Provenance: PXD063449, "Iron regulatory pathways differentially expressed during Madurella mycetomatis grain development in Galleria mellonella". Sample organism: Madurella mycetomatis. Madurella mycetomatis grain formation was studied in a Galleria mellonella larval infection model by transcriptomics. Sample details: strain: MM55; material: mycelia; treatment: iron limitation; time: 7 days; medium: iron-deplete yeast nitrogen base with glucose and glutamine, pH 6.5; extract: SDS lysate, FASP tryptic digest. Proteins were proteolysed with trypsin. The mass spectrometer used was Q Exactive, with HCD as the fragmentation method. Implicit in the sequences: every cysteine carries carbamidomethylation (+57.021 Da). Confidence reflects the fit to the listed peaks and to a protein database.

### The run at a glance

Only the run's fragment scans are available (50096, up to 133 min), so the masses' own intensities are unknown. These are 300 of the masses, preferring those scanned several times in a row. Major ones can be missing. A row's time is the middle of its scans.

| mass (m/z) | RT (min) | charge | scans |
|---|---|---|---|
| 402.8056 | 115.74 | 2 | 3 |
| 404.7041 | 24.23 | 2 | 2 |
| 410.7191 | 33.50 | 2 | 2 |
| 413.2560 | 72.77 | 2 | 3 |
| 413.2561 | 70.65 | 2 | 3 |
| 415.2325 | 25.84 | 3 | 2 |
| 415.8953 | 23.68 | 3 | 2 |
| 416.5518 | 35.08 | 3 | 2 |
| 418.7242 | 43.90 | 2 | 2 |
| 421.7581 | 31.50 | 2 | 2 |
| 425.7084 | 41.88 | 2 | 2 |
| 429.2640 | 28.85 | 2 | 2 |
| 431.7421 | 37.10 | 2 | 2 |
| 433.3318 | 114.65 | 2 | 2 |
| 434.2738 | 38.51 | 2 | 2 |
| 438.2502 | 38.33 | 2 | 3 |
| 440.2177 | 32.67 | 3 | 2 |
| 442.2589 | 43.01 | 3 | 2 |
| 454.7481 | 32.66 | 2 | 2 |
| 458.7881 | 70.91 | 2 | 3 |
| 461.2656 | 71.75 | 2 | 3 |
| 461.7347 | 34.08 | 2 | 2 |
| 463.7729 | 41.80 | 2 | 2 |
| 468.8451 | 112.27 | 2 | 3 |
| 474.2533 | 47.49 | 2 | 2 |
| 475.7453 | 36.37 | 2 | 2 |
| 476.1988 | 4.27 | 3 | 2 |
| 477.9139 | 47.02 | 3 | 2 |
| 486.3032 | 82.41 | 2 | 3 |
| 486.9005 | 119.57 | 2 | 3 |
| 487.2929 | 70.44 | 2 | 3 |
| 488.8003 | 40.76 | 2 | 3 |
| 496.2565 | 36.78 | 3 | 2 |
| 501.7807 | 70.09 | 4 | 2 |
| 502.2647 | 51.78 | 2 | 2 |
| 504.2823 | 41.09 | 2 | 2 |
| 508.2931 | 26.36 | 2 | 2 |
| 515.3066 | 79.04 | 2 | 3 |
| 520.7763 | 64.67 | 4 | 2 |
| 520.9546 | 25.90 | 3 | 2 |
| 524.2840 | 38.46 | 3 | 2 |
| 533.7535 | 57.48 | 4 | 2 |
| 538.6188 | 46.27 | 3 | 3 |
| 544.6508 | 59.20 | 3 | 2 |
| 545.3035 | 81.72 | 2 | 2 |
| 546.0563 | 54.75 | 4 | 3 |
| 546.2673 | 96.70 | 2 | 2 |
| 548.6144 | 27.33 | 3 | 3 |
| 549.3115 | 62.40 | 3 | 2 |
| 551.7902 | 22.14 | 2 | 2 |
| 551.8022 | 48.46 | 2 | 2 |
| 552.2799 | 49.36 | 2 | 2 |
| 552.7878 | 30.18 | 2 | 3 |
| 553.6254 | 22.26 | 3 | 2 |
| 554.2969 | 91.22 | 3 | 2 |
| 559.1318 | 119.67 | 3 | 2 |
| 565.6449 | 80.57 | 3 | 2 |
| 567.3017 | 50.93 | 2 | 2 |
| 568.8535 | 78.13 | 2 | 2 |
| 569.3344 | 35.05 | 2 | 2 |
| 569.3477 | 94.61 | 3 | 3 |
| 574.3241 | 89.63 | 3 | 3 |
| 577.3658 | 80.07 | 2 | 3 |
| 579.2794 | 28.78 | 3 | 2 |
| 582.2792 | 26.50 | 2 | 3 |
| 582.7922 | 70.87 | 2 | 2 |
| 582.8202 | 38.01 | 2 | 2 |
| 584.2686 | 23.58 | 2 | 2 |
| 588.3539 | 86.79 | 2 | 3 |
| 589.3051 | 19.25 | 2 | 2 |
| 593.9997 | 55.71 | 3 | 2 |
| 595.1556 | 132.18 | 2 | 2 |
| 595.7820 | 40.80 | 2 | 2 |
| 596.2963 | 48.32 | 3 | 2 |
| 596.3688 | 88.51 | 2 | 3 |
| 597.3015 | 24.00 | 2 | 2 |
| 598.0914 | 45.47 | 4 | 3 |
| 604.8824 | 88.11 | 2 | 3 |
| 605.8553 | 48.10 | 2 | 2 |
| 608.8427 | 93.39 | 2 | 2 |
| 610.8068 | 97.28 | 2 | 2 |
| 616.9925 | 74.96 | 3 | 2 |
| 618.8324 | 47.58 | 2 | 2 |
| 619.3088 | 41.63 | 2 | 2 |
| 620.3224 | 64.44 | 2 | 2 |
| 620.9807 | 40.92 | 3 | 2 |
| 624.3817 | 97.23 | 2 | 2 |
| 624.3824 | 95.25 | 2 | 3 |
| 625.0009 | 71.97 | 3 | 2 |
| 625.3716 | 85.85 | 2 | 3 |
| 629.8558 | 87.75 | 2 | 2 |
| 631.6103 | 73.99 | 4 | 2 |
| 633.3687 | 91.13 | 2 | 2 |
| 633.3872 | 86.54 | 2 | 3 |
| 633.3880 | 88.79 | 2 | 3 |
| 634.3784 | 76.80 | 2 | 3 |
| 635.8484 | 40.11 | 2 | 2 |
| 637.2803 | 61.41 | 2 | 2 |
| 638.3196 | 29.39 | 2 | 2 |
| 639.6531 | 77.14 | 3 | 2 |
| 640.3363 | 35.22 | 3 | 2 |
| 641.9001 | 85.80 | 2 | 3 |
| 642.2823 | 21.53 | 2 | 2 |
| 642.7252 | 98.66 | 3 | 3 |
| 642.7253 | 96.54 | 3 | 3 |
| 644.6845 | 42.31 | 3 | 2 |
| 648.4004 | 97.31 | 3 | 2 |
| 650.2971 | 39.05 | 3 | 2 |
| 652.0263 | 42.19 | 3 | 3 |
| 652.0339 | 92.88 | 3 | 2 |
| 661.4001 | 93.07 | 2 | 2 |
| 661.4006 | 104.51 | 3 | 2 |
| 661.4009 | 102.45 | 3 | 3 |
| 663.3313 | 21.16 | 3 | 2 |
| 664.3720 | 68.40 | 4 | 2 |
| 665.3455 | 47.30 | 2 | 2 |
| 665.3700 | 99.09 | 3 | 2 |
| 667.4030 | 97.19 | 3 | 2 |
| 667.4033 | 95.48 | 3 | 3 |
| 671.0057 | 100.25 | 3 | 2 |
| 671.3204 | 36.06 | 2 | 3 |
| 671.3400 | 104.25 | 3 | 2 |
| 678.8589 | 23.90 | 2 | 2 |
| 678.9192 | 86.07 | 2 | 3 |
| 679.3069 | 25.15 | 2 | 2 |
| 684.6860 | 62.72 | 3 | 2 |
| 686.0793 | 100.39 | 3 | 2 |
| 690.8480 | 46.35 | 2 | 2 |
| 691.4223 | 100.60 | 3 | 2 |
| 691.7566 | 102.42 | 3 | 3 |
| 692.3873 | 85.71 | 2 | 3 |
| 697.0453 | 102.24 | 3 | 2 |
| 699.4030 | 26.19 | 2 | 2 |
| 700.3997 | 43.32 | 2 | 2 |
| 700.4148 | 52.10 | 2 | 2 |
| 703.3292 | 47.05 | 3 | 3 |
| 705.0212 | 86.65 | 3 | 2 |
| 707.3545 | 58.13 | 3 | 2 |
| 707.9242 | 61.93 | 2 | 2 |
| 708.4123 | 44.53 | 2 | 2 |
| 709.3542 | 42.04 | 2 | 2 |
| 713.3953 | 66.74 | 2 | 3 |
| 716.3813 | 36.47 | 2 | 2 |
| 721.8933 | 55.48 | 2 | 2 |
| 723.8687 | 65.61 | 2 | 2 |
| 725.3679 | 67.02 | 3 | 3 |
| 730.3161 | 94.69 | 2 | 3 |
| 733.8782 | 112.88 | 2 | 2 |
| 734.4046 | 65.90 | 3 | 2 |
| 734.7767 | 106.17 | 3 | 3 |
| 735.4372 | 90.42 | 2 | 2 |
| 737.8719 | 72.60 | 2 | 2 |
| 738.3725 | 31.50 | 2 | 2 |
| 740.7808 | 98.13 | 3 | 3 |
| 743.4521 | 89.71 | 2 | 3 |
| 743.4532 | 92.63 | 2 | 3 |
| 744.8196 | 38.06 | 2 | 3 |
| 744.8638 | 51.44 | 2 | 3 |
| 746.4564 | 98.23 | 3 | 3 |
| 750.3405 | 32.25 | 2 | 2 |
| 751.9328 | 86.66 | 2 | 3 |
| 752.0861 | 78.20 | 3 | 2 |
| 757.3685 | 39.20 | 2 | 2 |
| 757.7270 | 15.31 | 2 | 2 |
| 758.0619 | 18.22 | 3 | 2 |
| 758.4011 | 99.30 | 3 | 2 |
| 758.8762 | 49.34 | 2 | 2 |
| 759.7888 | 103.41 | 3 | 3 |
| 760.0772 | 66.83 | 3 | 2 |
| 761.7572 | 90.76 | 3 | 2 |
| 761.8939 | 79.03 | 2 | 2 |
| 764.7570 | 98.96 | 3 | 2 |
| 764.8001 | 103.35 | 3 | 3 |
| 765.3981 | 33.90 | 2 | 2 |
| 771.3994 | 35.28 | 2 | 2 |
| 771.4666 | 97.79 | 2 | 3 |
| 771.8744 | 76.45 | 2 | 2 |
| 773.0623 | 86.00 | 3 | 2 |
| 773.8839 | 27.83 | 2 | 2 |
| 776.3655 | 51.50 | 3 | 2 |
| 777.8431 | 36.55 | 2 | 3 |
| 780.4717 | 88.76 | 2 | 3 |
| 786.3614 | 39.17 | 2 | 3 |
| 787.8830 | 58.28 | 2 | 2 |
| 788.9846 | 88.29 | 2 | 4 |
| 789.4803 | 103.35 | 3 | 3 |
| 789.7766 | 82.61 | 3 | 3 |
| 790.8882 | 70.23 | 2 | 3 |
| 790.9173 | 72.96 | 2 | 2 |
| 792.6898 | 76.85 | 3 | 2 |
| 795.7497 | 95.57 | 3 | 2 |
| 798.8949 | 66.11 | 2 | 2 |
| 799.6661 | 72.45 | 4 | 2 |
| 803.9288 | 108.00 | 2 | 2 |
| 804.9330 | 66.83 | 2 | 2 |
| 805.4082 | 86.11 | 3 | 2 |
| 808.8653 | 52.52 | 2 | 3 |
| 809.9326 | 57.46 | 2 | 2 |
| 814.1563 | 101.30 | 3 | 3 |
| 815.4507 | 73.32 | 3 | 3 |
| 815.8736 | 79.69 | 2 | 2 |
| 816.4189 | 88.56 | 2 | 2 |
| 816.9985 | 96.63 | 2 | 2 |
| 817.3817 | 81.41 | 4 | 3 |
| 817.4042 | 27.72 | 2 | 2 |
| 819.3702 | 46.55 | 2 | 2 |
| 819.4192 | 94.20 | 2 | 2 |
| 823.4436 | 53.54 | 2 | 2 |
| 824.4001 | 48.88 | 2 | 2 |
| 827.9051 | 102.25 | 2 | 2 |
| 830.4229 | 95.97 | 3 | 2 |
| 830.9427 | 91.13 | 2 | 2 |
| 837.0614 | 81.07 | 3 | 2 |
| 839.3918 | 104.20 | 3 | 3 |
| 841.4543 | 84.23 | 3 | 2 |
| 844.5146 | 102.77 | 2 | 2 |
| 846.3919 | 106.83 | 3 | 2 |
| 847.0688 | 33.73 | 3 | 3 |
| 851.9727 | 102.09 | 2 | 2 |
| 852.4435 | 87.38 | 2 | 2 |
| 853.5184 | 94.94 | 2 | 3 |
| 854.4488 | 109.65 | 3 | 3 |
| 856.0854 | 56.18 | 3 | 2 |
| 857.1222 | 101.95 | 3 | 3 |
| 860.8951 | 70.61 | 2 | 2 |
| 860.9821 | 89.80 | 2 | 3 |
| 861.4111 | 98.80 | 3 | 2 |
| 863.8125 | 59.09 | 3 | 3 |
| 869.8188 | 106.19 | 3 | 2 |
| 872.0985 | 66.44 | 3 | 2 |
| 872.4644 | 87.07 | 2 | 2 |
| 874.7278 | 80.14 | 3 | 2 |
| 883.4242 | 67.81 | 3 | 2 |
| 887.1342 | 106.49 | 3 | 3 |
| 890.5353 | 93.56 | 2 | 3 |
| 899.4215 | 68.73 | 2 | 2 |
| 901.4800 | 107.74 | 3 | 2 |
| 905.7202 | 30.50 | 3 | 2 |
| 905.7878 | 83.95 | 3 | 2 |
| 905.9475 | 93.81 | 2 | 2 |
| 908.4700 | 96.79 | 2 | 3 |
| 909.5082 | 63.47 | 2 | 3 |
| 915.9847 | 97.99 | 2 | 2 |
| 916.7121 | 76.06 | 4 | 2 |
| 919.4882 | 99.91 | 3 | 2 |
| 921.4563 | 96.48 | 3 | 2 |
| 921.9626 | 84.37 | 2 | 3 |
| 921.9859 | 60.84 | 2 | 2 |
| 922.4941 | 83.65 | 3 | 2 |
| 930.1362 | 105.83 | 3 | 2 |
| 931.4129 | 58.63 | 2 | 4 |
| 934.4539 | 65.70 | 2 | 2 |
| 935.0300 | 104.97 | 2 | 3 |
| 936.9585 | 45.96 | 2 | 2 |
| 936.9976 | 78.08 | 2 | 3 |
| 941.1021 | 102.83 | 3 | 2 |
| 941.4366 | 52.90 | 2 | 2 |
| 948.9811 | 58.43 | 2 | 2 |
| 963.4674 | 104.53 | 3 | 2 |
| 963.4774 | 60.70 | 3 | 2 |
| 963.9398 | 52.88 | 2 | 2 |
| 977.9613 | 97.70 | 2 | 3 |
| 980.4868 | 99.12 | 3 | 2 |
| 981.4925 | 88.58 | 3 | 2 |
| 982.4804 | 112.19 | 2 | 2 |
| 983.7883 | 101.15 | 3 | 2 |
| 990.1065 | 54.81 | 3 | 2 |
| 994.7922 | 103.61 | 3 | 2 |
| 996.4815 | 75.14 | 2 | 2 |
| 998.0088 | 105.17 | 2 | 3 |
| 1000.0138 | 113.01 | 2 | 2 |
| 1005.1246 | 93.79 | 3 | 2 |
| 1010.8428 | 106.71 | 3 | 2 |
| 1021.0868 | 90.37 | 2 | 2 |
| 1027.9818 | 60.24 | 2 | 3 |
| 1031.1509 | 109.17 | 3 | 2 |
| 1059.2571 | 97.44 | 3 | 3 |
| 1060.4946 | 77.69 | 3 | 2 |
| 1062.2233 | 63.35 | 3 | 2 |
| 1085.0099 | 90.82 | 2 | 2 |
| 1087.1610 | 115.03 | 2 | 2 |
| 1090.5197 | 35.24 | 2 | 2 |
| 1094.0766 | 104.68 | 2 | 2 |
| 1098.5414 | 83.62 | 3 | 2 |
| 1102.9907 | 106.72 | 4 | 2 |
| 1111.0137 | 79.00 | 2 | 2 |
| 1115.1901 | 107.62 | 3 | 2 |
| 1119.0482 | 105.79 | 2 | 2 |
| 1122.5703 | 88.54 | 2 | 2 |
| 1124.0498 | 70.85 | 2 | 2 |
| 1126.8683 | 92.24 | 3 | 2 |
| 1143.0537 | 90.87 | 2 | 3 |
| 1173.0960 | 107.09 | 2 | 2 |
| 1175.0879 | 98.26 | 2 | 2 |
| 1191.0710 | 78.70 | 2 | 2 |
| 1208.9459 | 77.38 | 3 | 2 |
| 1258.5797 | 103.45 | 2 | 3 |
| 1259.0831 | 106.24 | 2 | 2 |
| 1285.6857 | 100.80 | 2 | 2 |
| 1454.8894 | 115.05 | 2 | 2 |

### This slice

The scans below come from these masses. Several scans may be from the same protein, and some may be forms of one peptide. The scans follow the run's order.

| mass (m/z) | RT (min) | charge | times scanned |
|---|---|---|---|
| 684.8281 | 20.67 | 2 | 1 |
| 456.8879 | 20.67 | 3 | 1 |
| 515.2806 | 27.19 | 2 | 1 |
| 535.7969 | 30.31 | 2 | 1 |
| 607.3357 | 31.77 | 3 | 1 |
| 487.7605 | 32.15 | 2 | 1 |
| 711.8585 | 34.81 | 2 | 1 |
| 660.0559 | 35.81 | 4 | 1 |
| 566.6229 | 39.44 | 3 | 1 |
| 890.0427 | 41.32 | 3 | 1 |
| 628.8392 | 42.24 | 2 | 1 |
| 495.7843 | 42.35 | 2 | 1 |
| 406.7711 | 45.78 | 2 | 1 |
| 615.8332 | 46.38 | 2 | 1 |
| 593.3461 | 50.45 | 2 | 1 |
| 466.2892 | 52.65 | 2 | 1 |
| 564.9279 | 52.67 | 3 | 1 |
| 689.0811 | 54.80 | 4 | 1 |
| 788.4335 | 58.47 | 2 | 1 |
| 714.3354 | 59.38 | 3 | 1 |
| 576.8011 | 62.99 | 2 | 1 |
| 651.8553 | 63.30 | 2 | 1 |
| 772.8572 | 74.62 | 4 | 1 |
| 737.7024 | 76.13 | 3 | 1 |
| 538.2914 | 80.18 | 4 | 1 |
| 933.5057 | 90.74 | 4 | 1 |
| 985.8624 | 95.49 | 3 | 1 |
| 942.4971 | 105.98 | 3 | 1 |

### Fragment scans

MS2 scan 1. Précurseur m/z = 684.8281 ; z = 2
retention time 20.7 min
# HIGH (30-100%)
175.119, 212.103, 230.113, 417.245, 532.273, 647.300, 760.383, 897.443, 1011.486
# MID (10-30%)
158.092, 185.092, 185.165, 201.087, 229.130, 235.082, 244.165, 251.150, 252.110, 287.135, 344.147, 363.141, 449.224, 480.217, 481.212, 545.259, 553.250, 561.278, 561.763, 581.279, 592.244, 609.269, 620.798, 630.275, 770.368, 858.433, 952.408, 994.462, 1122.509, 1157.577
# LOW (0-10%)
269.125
Top candidate: GATQNHLDDIER
Probability correct: 0.99
Runners-up: n/a
Protein: T-complex protein 1 subunit theta (MMYC01_200270, A0A175WI89)
Fragment ions: 760.383 (y_6); 417.245 (y_3); 532.273 (y_4); 175.119 (y_1); 897.443 (y_7); 647.300 (y_5); 1011.486 (y_8); 230.113 (b_3); 212.103 (b_3-H2O); 994.462 (y_8-NH3); 252.110 (int NH); 449.224 (y_7++); 344.147 (int LDD); 481.212 (int TQNH); 1122.509 (y_9-NH3); 158.092 (y_1-NH3); 287.135 (y_2-NH3); 609.269 (b_6); 251.150 (int HL); 581.279 (a_6); 480.217 (int NHLD); 952.408 (b_9); 592.244 (b_6-NH3); 561.763 (y_9-NH3++); 630.275 (y_5-NH3); 620.798 (y_10++)

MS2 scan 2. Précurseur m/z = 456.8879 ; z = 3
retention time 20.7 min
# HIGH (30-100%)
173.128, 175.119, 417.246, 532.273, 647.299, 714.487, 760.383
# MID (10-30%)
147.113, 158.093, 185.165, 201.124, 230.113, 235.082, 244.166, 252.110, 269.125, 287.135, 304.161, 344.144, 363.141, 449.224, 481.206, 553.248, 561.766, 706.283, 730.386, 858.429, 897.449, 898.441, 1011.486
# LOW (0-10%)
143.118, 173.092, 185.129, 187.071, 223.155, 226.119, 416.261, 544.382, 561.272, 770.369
The same neutral mass as scan 1, in a different charge state and at about the same time. Recurring here: that scan's y_1, y_3, y_4, y_5, y_6, y_7, y_7++ and y_8.
Top candidate: GATQNHLDDIER
Probability correct: 0.99
Runners-up: n/a
Protein: T-complex protein 1 subunit theta (MMYC01_200270, A0A175WI89)
Fragment ions: 647.299 (y_5); 760.383 (y_6); 417.246 (y_3); 175.119 (y_1); 532.273 (y_4); 449.224 (y_7++); 304.161 (y_2); 230.113 (b_3); 897.449 (y_7); 252.110 (int NH); 561.766 (y_9-NH3++); 1011.486 (y_8); 287.135 (y_2-NH3); 344.144 (int LDD); 158.093 (y_1-NH3); 481.206 (int HLDD); 173.092 (int AT); 561.272 (y_9-H2O++)

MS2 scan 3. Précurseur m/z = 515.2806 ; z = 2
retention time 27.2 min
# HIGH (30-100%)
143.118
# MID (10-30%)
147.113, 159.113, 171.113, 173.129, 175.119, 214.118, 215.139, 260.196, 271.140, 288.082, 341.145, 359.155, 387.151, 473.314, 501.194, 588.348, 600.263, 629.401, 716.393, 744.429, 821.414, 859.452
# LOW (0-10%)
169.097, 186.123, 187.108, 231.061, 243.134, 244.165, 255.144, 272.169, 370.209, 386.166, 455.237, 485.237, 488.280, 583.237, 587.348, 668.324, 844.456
Top candidate: AVDDGVNVIK
Probability correct: 0.99
Runners-up: n/a
Protein: T-complex protein 1 subunit theta (MMYC01_200270, A0A175WI89)
Fragment ions: 143.118 (a_2); 859.452 (y_8); 147.113 (y_1); 473.314 (y_4); 171.113 (b_2); 288.082 (int DDG); 260.196 (y_2); 387.151 (int VDDG); 629.401 (y_6); 271.140 (int GVN); 744.429 (y_7); 370.209 (int GVNV); 386.166 (int DGVN)

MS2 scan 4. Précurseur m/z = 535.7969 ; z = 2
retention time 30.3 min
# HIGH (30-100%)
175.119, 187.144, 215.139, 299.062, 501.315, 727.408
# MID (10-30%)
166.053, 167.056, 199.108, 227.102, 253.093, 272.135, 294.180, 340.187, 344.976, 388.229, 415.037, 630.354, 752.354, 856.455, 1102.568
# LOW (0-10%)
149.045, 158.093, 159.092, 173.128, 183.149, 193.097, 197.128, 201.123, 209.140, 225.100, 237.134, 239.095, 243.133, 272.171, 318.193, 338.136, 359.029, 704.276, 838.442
Top candidate: TLEPELVNR
Probability correct: 0.99
Runners-up: n/a
Protein: Mannosyl-oligosaccharide glucosidase (MMYC01_205534, A0A175W320)
Fragment ions: 187.144 (a_2); 727.408 (y_6); 175.119 (y_1); 215.139 (b_2); 501.315 (y_4); 856.455 (y_7); 227.102 (int EP); 340.187 (int LEP); 199.108 (int EP-CO); 630.354 (y_5); 388.229 (y_3); 272.135 (y_2-NH3); 243.133 (int LE); 158.093 (y_1-NH3); 197.128 (b_2-H2O); 838.442 (y_7-H2O)

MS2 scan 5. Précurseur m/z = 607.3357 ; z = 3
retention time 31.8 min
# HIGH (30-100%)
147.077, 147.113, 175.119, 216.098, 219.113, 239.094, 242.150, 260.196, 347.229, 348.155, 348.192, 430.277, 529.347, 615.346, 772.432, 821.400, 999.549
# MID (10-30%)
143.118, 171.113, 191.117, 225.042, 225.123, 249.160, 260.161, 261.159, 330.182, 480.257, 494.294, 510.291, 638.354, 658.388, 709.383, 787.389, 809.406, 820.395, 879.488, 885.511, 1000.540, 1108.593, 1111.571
Top candidate: IQAVGDKTQGLAQYSIK
Probability correct: 0.99
Runners-up: n/a
Protein: T-complex protein 1 subunit theta (MMYC01_200270, A0A175WI89)
Fragment ions: 347.229 (y_3); 147.113 (y_1); 242.150 (b_2); 260.196 (y_2); 348.192 (b_7-NH3++); 879.488 (y_8); 709.383 (y_6); 510.291 (y_4); 1108.593 (y_10); 225.123 (b_2-NH3); 638.354 (y_5)

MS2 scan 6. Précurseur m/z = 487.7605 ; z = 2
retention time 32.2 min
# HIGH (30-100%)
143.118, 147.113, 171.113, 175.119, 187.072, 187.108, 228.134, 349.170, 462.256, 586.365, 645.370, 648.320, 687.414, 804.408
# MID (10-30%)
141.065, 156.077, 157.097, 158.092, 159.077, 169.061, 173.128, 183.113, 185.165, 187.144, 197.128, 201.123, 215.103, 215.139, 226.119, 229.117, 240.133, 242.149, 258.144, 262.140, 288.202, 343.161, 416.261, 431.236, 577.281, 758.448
Top candidate: GLGVADLSDK
Probability correct: 0.99
Runners-up: n/a
Protein: C2H2-type domain-containing protein (MMYC01_200051, A0A150ASA3)
Fragment ions: 143.118 (a_2); 648.320 (y_6); 349.170 (y_3); 804.408 (y_8); 171.113 (b_2); 147.113 (y_1); 462.256 (y_4); 228.134 (b_3); 262.140 (y_2); 577.281 (y_5); 343.161 (int GVAD)

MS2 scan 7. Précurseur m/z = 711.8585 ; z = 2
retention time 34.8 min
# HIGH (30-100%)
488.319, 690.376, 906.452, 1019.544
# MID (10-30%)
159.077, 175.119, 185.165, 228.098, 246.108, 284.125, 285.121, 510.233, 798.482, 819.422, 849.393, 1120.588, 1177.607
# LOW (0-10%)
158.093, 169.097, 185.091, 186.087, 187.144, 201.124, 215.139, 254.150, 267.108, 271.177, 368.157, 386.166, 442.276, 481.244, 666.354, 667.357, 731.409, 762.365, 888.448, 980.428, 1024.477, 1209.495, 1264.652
Top candidate: TGSGTLSESDSLLR
Probability correct: 0.99
Runners-up: n/a
Protein: Thiamine repressible genes regulatory protein thi1 (MMYC01_203386, A0A175WAA7)
Fragment ions: 906.452 (y_8); 1019.544 (y_9); 488.319 (y_4); 690.376 (y_6); 175.119 (y_1); 819.422 (y_7); 159.077 (b_2); 1177.607 (y_11); 285.121 (b_4-H2O); 228.098 (b_3-H2O); 1120.588 (y_10); 246.108 (b_3); 386.166 (b_5-H2O); 215.139 (int TL); 201.124 (int LS); 271.177 (y_2-NH3); 187.144 (int TL-CO); 158.093 (y_1-NH3); 888.448 (y_8-H2O); 1264.652 (y_12)

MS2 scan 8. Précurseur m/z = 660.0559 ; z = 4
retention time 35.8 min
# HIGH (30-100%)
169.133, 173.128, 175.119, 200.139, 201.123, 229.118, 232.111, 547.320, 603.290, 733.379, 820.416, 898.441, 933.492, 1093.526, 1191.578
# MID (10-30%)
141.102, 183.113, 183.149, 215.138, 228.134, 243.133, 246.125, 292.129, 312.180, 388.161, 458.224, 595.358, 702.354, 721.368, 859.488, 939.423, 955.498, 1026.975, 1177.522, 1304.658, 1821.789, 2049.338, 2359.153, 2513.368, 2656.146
Top candidate: VECPVGSGDYMHLGHVSEEIQHR picked at isotope +1
Probability correct: 0.90
Runners-up: n/a
Protein: Mannosyl-oligosaccharide glucosidase (MMYC01_205534, A0A175W320)
Fragment ions: 175.119 (y_1); 201.123 (a_2); 898.441 (y_7); 229.118 (b_2); 1191.578 (y_10); 1304.658 (y_11); 312.180 (y_2); 721.368 (y_12++)

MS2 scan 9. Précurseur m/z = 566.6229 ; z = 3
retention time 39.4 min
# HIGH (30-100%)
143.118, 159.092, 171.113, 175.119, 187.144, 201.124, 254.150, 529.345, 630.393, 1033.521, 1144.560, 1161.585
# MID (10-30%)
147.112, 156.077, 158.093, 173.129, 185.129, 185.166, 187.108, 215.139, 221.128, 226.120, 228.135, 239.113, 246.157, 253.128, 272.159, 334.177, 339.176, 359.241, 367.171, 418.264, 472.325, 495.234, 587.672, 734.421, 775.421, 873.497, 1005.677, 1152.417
Top candidate: GLGATHQCGWTGLIAR
Probability correct: 0.99
Runners-up: n/a
Protein: Mannosyl-oligosaccharide glucosidase (MMYC01_205534, A0A175W320)
Fragment ions: 143.118 (a_2); 529.345 (y_5); 175.119 (y_1); 630.393 (y_6); 159.092 (immonium W); 1033.521 (y_9); 1161.585 (y_10); 171.113 (b_2); 254.150 (int TGL-H2O); 1144.560 (y_10-NH3); 239.113 (int TH); 359.241 (y_3); 472.325 (y_4); 367.171 (int THQ); 272.159 (int TGL); 185.129 (int IA); 873.497 (y_8); 246.157 (y_2); 158.093 (y_1-NH3); 228.135 (b_3)

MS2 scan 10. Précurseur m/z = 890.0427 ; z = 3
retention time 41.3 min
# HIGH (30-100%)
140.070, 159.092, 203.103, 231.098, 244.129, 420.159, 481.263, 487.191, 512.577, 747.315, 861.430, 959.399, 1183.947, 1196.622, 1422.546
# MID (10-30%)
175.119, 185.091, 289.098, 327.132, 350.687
Top candidate: TEASDKDPDWVDDADLEEECQAK picked at isotope +2
Probability correct: 0.60
Runners-up: n/a
Protein: Sister chromatid cohesion protein pds5 (MMYC01_208230, A0A175VTZ0), if the peptide is right
Fragment ions: 231.098 (b_2); 159.092 (immonium W); 203.103 (a_2); 959.399 (b_9); 747.315 (b_7); 244.129 (int DK); 1422.546 (y_12); 289.098 (int CQ)

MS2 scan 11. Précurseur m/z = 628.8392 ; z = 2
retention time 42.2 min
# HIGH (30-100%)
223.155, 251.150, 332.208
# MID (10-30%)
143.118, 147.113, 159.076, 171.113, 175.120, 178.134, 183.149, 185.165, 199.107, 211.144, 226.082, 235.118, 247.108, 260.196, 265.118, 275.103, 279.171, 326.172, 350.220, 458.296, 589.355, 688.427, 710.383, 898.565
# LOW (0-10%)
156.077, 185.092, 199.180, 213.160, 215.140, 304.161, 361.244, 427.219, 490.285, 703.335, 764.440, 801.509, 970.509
Top candidate: ENDPIVVETLK
Probability correct: 0.99
Runners-up: n/a
Protein: Sister chromatid cohesion protein pds5 (MMYC01_208230, A0A175VTZ0)
Fragment ions: 226.082 (b_2-H2O); 898.565 (y_8); 589.355 (y_5); 688.427 (y_6); 260.196 (y_2); 147.113 (y_1); 361.244 (y_3); 490.285 (y_4); 801.509 (y_7)

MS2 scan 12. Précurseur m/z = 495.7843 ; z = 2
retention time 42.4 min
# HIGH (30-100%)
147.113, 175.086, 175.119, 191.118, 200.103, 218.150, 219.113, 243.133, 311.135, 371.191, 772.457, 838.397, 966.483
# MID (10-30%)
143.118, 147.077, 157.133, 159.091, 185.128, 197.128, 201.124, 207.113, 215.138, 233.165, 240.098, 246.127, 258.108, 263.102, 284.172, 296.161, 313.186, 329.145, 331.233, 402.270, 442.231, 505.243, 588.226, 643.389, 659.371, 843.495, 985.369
Top candidate: FALEQALAK
Probability correct: 0.99
Runners-up: n/a
Protein: Thiamine repressible genes regulatory protein thi1 (MMYC01_203386, A0A175WAA7)
Fragment ions: 191.118 (a_2); 772.457 (y_7); 311.135 (int EQA-H2O); 219.113 (b_2); 147.113 (y_1); 218.150 (y_2); 371.191 (int LEQ); 659.371 (y_6); 402.270 (y_4); 331.233 (y_3); 442.231 (int ALEQ); 329.145 (int EQA); 313.186 (int QAL); 201.124 (y_2-NH3); 843.495 (y_8)

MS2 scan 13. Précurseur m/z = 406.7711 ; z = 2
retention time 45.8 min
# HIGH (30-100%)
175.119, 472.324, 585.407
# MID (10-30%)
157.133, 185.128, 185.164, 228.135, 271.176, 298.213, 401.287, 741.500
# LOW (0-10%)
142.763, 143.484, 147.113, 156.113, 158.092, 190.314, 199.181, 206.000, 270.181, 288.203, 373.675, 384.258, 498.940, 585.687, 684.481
Top candidate: AGVALLLR
Probability correct: 0.90
Runners-up: n/a
Protein: Rab-GAP TBC domain-containing protein (MMYC01_204180, A0A175W618)
Fragment ions: 585.407 (y_5); 175.119 (y_1); 271.176 (y_2-NH3); 185.128 (int AL); 401.287 (y_3); 228.135 (b_3); 298.213 (int ALL); 157.133 (int AL-CO); 741.500 (y_7); 684.481 (y_6); 288.203 (y_2); 158.092 (y_1-NH3); 384.258 (y_3-NH3)

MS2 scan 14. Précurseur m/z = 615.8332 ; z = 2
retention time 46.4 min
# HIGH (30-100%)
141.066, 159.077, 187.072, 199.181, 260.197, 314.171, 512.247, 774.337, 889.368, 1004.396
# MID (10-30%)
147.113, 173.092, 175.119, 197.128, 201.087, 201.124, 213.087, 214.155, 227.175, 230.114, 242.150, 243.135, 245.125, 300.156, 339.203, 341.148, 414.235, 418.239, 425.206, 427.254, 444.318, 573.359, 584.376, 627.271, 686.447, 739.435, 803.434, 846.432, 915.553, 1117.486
Top candidate: GEETQLEAIIK
Probability correct: 0.99
Runners-up: n/a
Protein: T-complex protein 1 subunit theta (MMYC01_200270, A0A175WI89)
Fragment ions: 187.072 (b_2); 159.077 (a_2); 314.171 (int LEA); 260.197 (y_2); 573.359 (y_5); 147.113 (y_1); 444.318 (y_4); 686.447 (y_6); 915.553 (y_8); 427.254 (int LEAI)
Likely interfering peptide: LLDDFDSYSR/2 at m/z 615.79, with 175.119 (y_1); 227.175 (b_2); 512.247 (y_4); 627.271 (y_5); 774.337 (y_6); 889.368 (y_7); 1004.396 (y_8); 1117.486 (y_9)

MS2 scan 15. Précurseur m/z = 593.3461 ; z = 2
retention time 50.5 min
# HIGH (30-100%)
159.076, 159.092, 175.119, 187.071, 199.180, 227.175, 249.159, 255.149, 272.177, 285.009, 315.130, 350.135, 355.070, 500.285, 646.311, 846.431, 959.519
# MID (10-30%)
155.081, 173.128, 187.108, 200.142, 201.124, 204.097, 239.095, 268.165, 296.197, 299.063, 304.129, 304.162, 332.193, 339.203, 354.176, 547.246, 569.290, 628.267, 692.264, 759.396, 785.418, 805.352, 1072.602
Top candidate: ILLSLVNEER
Probability correct: 0.99
Runners-up: n/a
Protein: Mannosyl-oligosaccharide glucosidase (MMYC01_205534, A0A175W320)
Fragment ions: 959.519 (y_8); 846.431 (y_7); 199.180 (a_2); 227.175 (b_2); 646.311 (y_5); 175.119 (y_1); 304.162 (y_2); 759.396 (y_6); 547.246 (y_4); 1072.602 (y_9)

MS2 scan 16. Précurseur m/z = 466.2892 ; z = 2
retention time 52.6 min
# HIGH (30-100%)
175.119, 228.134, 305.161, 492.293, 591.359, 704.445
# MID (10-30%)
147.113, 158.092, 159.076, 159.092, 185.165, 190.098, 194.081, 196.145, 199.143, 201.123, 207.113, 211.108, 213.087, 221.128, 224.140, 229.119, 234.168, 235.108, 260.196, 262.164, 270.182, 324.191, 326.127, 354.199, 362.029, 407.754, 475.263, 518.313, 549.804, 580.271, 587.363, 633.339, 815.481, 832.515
Top candidate: VQLVGIFR
Probability correct: 0.99
Runners-up: n/a
Protein: DNA replication licensing factor MCM3 (MMYC01_200100, A0A150ASS4)
Fragment ions: 704.445 (y_6); 591.359 (y_5); 228.134 (b_2); 175.119 (y_1); 492.293 (y_4); 305.161 (y_2-NH3); 211.108 (b_2-NH3); 270.182 (int LVG); 815.481 (y_7-NH3); 475.263 (y_4-NH3); 158.092 (y_1-NH3); 324.191 (b_3-NH3)

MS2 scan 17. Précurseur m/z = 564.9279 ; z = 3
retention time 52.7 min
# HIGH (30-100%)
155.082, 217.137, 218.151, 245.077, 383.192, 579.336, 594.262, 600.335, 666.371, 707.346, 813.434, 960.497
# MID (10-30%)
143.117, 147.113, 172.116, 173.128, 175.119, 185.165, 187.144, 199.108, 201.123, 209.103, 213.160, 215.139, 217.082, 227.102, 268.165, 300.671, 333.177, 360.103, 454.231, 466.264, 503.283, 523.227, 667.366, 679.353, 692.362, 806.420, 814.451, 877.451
Top candidate: MLDEDEFFSPHGIR
Probability correct: 0.90
Runners-up: n/a
Protein: Mannosyl-oligosaccharide glucosidase (MMYC01_205534, A0A175W320)
Fragment ions: 217.137 (a_2); 579.336 (y_5); 813.434 (y_7); 666.371 (y_6); 960.497 (y_8); 175.119 (y_1)
Likely interfering peptide: GNDVHALVATLPGIDAK/3 at m/z 564.31, with 147.113 (y_1); 218.151 (y_2); 333.177 (y_3); 503.283 (y_5); 523.227 (b_5); 594.262 (b_6); 600.335 (y_6); 707.346 (b_7); 806.420 (b_8); 877.451 (b_9)

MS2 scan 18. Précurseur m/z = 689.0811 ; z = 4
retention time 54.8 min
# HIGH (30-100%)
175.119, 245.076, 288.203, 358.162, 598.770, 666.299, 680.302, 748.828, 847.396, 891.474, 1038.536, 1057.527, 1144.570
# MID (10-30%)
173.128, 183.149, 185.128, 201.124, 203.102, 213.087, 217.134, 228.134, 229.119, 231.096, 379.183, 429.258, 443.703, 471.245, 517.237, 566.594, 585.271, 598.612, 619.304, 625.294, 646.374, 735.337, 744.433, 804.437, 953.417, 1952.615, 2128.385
Top candidate: RREEADEFYYHISPLPMTDDLR
Probability correct: 0.99
Runners-up: n/a
Protein: Mannosyl-oligosaccharide glucosidase (MMYC01_205534, A0A175W320)
Fragment ions: 680.302 (b_10++); 847.396 (y_7); 598.770 (b_9++); 288.203 (y_2); 748.828 (b_11++); 1144.570 (y_10); 245.076 (int DE); 175.119 (y_1); 1057.527 (y_9); 379.183 (b_6++); 517.237 (b_8++); 173.128 (int IS-CO); 619.304 (y_5); 443.703 (b_7++); 598.612 (b_14+++); 201.124 (int IS); 229.119 (int DL)

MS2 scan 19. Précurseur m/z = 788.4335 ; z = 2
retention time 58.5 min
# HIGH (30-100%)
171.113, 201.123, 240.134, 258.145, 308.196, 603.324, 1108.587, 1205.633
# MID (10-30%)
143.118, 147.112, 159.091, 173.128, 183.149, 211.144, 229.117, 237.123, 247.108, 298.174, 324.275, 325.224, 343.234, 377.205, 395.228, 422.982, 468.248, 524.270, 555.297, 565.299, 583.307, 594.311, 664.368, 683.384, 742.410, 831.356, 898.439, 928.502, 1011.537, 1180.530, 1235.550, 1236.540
Top candidate: VASLPPISSTVFTEK
Probability correct: 0.99
Runners-up: n/a
Protein: C2H2-type domain-containing protein (MMYC01_200051, A0A150ASA3)
Fragment ions: 258.145 (b_3); 1205.633 (y_11); 240.134 (b_3-H2O); 201.123 (int SL); 603.324 (y_11++); 171.113 (b_2); 1108.587 (y_10); 308.196 (int LPP); 395.228 (int SLPP); 147.112 (y_1); 583.307 (int PPISST); 524.270 (y_4); 377.205 (y_3); 183.149 (int LP-CO); 143.118 (a_2); 173.128 (int SL-CO); 211.144 (int LP); 1011.537 (y_9); 298.174 (int SLP); 594.311 (y_11-H2O++)

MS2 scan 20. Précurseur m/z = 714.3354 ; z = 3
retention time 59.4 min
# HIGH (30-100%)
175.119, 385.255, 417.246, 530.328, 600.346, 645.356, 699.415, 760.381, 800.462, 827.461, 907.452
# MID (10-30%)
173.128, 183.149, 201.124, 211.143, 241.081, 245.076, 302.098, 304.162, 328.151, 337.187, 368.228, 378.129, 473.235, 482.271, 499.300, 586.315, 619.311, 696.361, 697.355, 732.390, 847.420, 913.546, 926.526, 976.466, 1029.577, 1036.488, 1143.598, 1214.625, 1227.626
Top candidate: KPETYLDEEEFDDIIER
Probability correct: 0.99
Runners-up: n/a
Protein: Mannosyl-oligosaccharide glucosidase (MMYC01_205534, A0A175W320)
Fragment ions: 175.119 (y_1); 760.381 (y_6); 907.452 (y_7); 530.328 (y_4); 645.356 (y_5); 417.246 (y_3); 847.420 (b_7); 1036.488 (y_8); 619.311 (b_5); 976.466 (b_8); 304.162 (y_2); 732.390 (b_6); 328.151 (int PET); 337.187 (b_3-H2O); 378.129 (int FDD)

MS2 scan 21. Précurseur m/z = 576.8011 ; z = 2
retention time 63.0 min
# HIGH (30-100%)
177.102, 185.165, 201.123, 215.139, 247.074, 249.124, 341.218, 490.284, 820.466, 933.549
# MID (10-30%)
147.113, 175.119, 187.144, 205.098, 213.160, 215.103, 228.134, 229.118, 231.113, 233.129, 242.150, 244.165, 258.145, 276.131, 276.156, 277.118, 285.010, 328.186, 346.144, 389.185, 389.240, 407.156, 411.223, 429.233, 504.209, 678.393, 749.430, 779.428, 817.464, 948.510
Top candidate: EFPYQDLLK
Probability correct: 0.35
Runners-up: n/a
Protein: Mannosyl-oligosaccharide glucosidase (MMYC01_205534, A0A175W320), if the peptide is right
Fragment ions: 249.124 (a_2); 277.118 (b_2); 779.428 (y_6); 147.113 (y_1)

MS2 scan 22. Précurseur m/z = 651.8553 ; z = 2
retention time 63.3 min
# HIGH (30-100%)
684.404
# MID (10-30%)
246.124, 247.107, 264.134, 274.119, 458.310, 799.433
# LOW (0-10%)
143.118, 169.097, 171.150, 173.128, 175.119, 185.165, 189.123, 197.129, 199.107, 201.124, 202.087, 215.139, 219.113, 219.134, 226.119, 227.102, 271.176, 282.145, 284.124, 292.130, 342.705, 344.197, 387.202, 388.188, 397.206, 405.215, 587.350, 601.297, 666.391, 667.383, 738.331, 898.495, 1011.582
Top candidate: QYLVDPEGLLR
Probability correct: 0.99
Runners-up: n/a
Protein: C2H2-type domain-containing protein (MMYC01_200051, A0A150ASA3)
Fragment ions: 684.404 (y_6); 274.119 (b_2-H2O); 458.310 (y_4); 264.134 (a_2); 799.433 (y_7); 1011.582 (y_9); 175.119 (y_1); 387.202 (b_3-H2O); 898.495 (y_8); 292.130 (b_2); 667.383 (y_6-NH3); 405.215 (b_3); 388.188 (b_3-NH3); 397.206 (int PEGL); 601.297 (b_5-H2O); 284.124 (int PEG); 666.391 (y_6-H2O); 227.102 (int PE); 587.350 (y_5); 342.705 (y_6++); 271.176 (y_2-NH3); 199.107 (int PE-CO)

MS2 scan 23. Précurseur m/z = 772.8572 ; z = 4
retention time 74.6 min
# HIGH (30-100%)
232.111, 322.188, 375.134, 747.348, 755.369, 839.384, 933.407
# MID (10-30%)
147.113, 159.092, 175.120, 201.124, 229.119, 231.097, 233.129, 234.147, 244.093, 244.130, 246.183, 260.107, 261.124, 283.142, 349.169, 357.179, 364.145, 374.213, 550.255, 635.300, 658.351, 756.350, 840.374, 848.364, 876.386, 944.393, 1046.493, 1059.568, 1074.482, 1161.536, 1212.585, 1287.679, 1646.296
Top candidate: DKGHCQIPYITEEDQLDIGEFYDFR
Probability correct: 0.90
Runners-up: n/a
Protein: C2H2-type domain-containing protein (MMYC01_200051, A0A150ASA3)
Fragment ions: 322.188 (y_2); 933.407 (y_7); 839.384 (b_7); 747.348 (y_5); 261.124 (int PY); 231.097 (int TE); 876.386 (y_6); 201.124 (int LD-CO); 1046.493 (y_8); 357.179 (int DQL); 1212.585 (b_10); 175.120 (y_1); 229.119 (int LD); 244.093 (int DQ); 233.129 (int PY-CO); 283.142 (b_3-H2O); 244.130 (b_2); 550.255 (b_9++)

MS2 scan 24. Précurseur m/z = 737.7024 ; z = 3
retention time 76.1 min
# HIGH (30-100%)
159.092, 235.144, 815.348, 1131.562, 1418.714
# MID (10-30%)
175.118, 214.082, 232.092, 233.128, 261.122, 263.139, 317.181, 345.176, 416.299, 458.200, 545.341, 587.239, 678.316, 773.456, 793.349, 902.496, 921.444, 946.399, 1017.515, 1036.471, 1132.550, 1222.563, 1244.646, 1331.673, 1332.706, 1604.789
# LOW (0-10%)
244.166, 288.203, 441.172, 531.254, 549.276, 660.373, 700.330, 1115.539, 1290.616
Top candidate: YVSSGLWSSINDELDELRK
Probability correct: 0.99
Runners-up: n/a
Protein: Thiamine repressible genes regulatory protein thi1 (MMYC01_203386, A0A175WAA7)
Fragment ions: 235.144 (a_2); 159.092 (immonium W); 1418.714 (y_12); 1131.562 (y_9); 902.496 (y_7); 214.082 (int SSG-H2O); 545.341 (y_4); 1331.673 (y_11); 263.139 (b_2); 1017.515 (y_8); 232.092 (int SSG); 1604.789 (y_13); 1244.646 (y_10); 416.299 (y_3); 773.456 (y_6); 345.176 (int SSGL); 660.373 (y_5)

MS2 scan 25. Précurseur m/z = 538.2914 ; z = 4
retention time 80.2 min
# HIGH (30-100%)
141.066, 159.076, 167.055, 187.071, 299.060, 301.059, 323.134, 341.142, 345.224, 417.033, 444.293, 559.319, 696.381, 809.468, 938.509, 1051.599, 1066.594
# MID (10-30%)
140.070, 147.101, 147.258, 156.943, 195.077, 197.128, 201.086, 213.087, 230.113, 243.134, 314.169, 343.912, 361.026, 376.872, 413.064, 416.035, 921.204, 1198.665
Top candidate: GEETQLEAIIKELHDVGLR
Probability correct: 0.90
Runners-up: n/a
Protein: T-complex protein 1 subunit theta (MMYC01_200270, A0A175WI89)
Fragment ions: 1066.594 (y_9); 444.293 (y_4); 159.076 (a_2); 187.071 (b_2); 809.468 (y_7); 559.319 (y_5); 938.509 (y_8); 696.381 (y_6); 345.224 (y_3); 314.169 (int LEA)

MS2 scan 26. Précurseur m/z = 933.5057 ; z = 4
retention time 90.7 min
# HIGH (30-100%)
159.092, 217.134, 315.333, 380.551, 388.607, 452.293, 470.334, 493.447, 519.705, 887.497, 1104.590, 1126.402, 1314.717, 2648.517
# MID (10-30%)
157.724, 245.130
Top candidate: SADVDLRPLHPLPSQIPFIWQVYQENVDPILK picked at isotope +3
Probability correct: 0.60
Runners-up: n/a
Protein: Thiamine repressible genes regulatory protein thi1 (MMYC01_203386, A0A175WAA7), if the peptide is right
Fragment ions: 470.334 (y_4); 159.092 (immonium W); 1104.590 (b_10); 1314.717 (b_12)

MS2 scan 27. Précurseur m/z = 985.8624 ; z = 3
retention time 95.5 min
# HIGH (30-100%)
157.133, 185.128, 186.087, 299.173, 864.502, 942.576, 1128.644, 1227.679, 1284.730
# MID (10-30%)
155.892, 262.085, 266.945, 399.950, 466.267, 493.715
Top candidate: ALGQLLNTPLFEDDAAGVGELIEAVNRK picked at isotope +2
Probability correct: 0.60
Runners-up: n/a
Protein: DNA replication licensing factor MCM3 (MMYC01_200100, A0A150ASS4), if the peptide is right
Fragment ions: 1128.644 (y_10); 1284.730 (y_12); 186.087 (int GQ); 157.133 (a_2); 299.173 (int LGQ); 185.128 (b_2); 942.576 (y_8); 466.267 (b_5-NH3)

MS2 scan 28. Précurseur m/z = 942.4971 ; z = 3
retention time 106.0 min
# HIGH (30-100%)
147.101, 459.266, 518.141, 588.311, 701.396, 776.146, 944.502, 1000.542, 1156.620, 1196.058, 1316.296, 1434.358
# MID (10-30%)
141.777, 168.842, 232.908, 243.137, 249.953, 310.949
Top candidate: ALGQLLNTPLFEDDAAGVGELIEAVNR
Probability correct: 0.60
Runners-up: n/a
Protein: DNA replication licensing factor MCM3 (MMYC01_200100, A0A150ASS4), if the peptide is right
Fragment ions: 1000.542 (y_9); 459.266 (y_4); 588.311 (y_5); 1156.620 (y_11); 701.396 (y_6)

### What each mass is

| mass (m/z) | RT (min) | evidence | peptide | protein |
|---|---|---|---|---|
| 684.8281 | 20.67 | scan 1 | GATQNHLDDIER | T-complex protein 1 subunit theta (A0A175WI89) |
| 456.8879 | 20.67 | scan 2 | GATQNHLDDIER | T-complex protein 1 subunit theta (A0A175WI89) |
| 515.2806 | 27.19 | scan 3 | AVDDGVNVIK | T-complex protein 1 subunit theta (A0A175WI89) |
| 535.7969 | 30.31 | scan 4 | TLEPELVNR | Mannosyl-oligosaccharide glucosidase (A0A175W320) |
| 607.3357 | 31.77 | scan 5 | IQAVGDKTQGLAQYSIK | T-complex protein 1 subunit theta (A0A175WI89) |
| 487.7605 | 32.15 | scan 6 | GLGVADLSDK | C2H2-type domain-containing protein (A0A150ASA3) |
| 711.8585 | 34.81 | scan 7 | TGSGTLSESDSLLR | Thiamine repressible genes regulatory protein thi1 (A0A175WAA7) |
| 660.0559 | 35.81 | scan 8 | VECPVGSGDYMHLGHVSEEIQHR picked at isotope +1 | Mannosyl-oligosaccharide glucosidase (A0A175W320) |
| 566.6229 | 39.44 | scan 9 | GLGATHQCGWTGLIAR | Mannosyl-oligosaccharide glucosidase (A0A175W320) |
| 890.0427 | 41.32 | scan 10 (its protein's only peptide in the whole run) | TEASDKDPDWVDDADLEEECQAK picked at isotope +2 (uncertain) | Sister chromatid cohesion protein pds5 (A0A175VTZ0), if the peptide is right (rests on one peptide) |
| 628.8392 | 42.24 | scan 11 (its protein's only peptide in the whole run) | ENDPIVVETLK | Sister chromatid cohesion protein pds5 (A0A175VTZ0) (rests on one peptide) |
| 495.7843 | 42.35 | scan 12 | FALEQALAK | Thiamine repressible genes regulatory protein thi1 (A0A175WAA7) |
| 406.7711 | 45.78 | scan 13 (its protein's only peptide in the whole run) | AGVALLLR | Rab-GAP TBC domain-containing protein (A0A175W618) (rests on one peptide) |
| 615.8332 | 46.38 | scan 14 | GEETQLEAIIK | T-complex protein 1 subunit theta (A0A175WI89) |
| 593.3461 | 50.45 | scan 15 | ILLSLVNEER | Mannosyl-oligosaccharide glucosidase (A0A175W320) |
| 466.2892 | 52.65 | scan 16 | VQLVGIFR | DNA replication licensing factor MCM3 (A0A150ASS4) |
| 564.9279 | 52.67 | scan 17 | MLDEDEFFSPHGIR | Mannosyl-oligosaccharide glucosidase (A0A175W320) |
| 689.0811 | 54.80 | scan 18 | RREEADEFYYHISPLPMTDDLR | Mannosyl-oligosaccharide glucosidase (A0A175W320) |
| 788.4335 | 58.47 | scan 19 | VASLPPISSTVFTEK | C2H2-type domain-containing protein (A0A150ASA3) |
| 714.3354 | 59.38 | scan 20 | KPETYLDEEEFDDIIER | Mannosyl-oligosaccharide glucosidase (A0A175W320) |
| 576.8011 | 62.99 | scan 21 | EFPYQDLLK (only a guess) | Mannosyl-oligosaccharide glucosidase (A0A175W320), if the peptide is right |
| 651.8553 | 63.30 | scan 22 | QYLVDPEGLLR | C2H2-type domain-containing protein (A0A150ASA3) |
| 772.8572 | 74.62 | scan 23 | DKGHCQIPYITEEDQLDIGEFYDFR | C2H2-type domain-containing protein (A0A150ASA3) |
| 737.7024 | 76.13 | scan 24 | YVSSGLWSSINDELDELRK | Thiamine repressible genes regulatory protein thi1 (A0A175WAA7) |
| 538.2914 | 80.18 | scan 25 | GEETQLEAIIKELHDVGLR | T-complex protein 1 subunit theta (A0A175WI89) |
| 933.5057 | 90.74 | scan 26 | SADVDLRPLHPLPSQIPFIWQVYQENVDPILK picked at isotope +3 (uncertain) | Thiamine repressible genes regulatory protein thi1 (A0A175WAA7), if the peptide is right |
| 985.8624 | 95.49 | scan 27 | ALGQLLNTPLFEDDAAGVGELIEAVNRK picked at isotope +2 (uncertain) | DNA replication licensing factor MCM3 (A0A150ASS4), if the peptide is right |
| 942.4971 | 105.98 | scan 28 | ALGQLLNTPLFEDDAAGVGELIEAVNR (uncertain) | DNA replication licensing factor MCM3 (A0A150ASS4), if the peptide is right |

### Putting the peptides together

- Scans 1, 2, 3, 5, 14 and 25: 5 peptides of T-complex protein 1 subunit theta (MMYC01_200270, A0A175WI89). These scans cover residues 271-289, 379-400 and 423-439 of its 547 residues.
- Scans 4, 8, 9, 15, 17, 18 and 20: 7 peptides of Mannosyl-oligosaccharide glucosidase (MMYC01_205534, A0A175W320). These scans cover residues 344-382, 674-682, 717-726, 734-747, 816-838 and 883-898 of its 1055 residues. Scan 21 may belong here too.
- Scans 6, 19, 22 and 23: 4 peptides of C2H2-type domain-containing protein (MMYC01_200051, A0A150ASA3). These scans cover residues 58-72, 258-268, 299-323 and 517-526 of its 567 residues.
- Scans 7, 12 and 24: 3 peptides of Thiamine repressible genes regulatory protein thi1 (MMYC01_203386, A0A175WAA7). These scans cover residues 199-212, 234-252 and 385-393 of its 977 residues. Scan 26 may belong here too.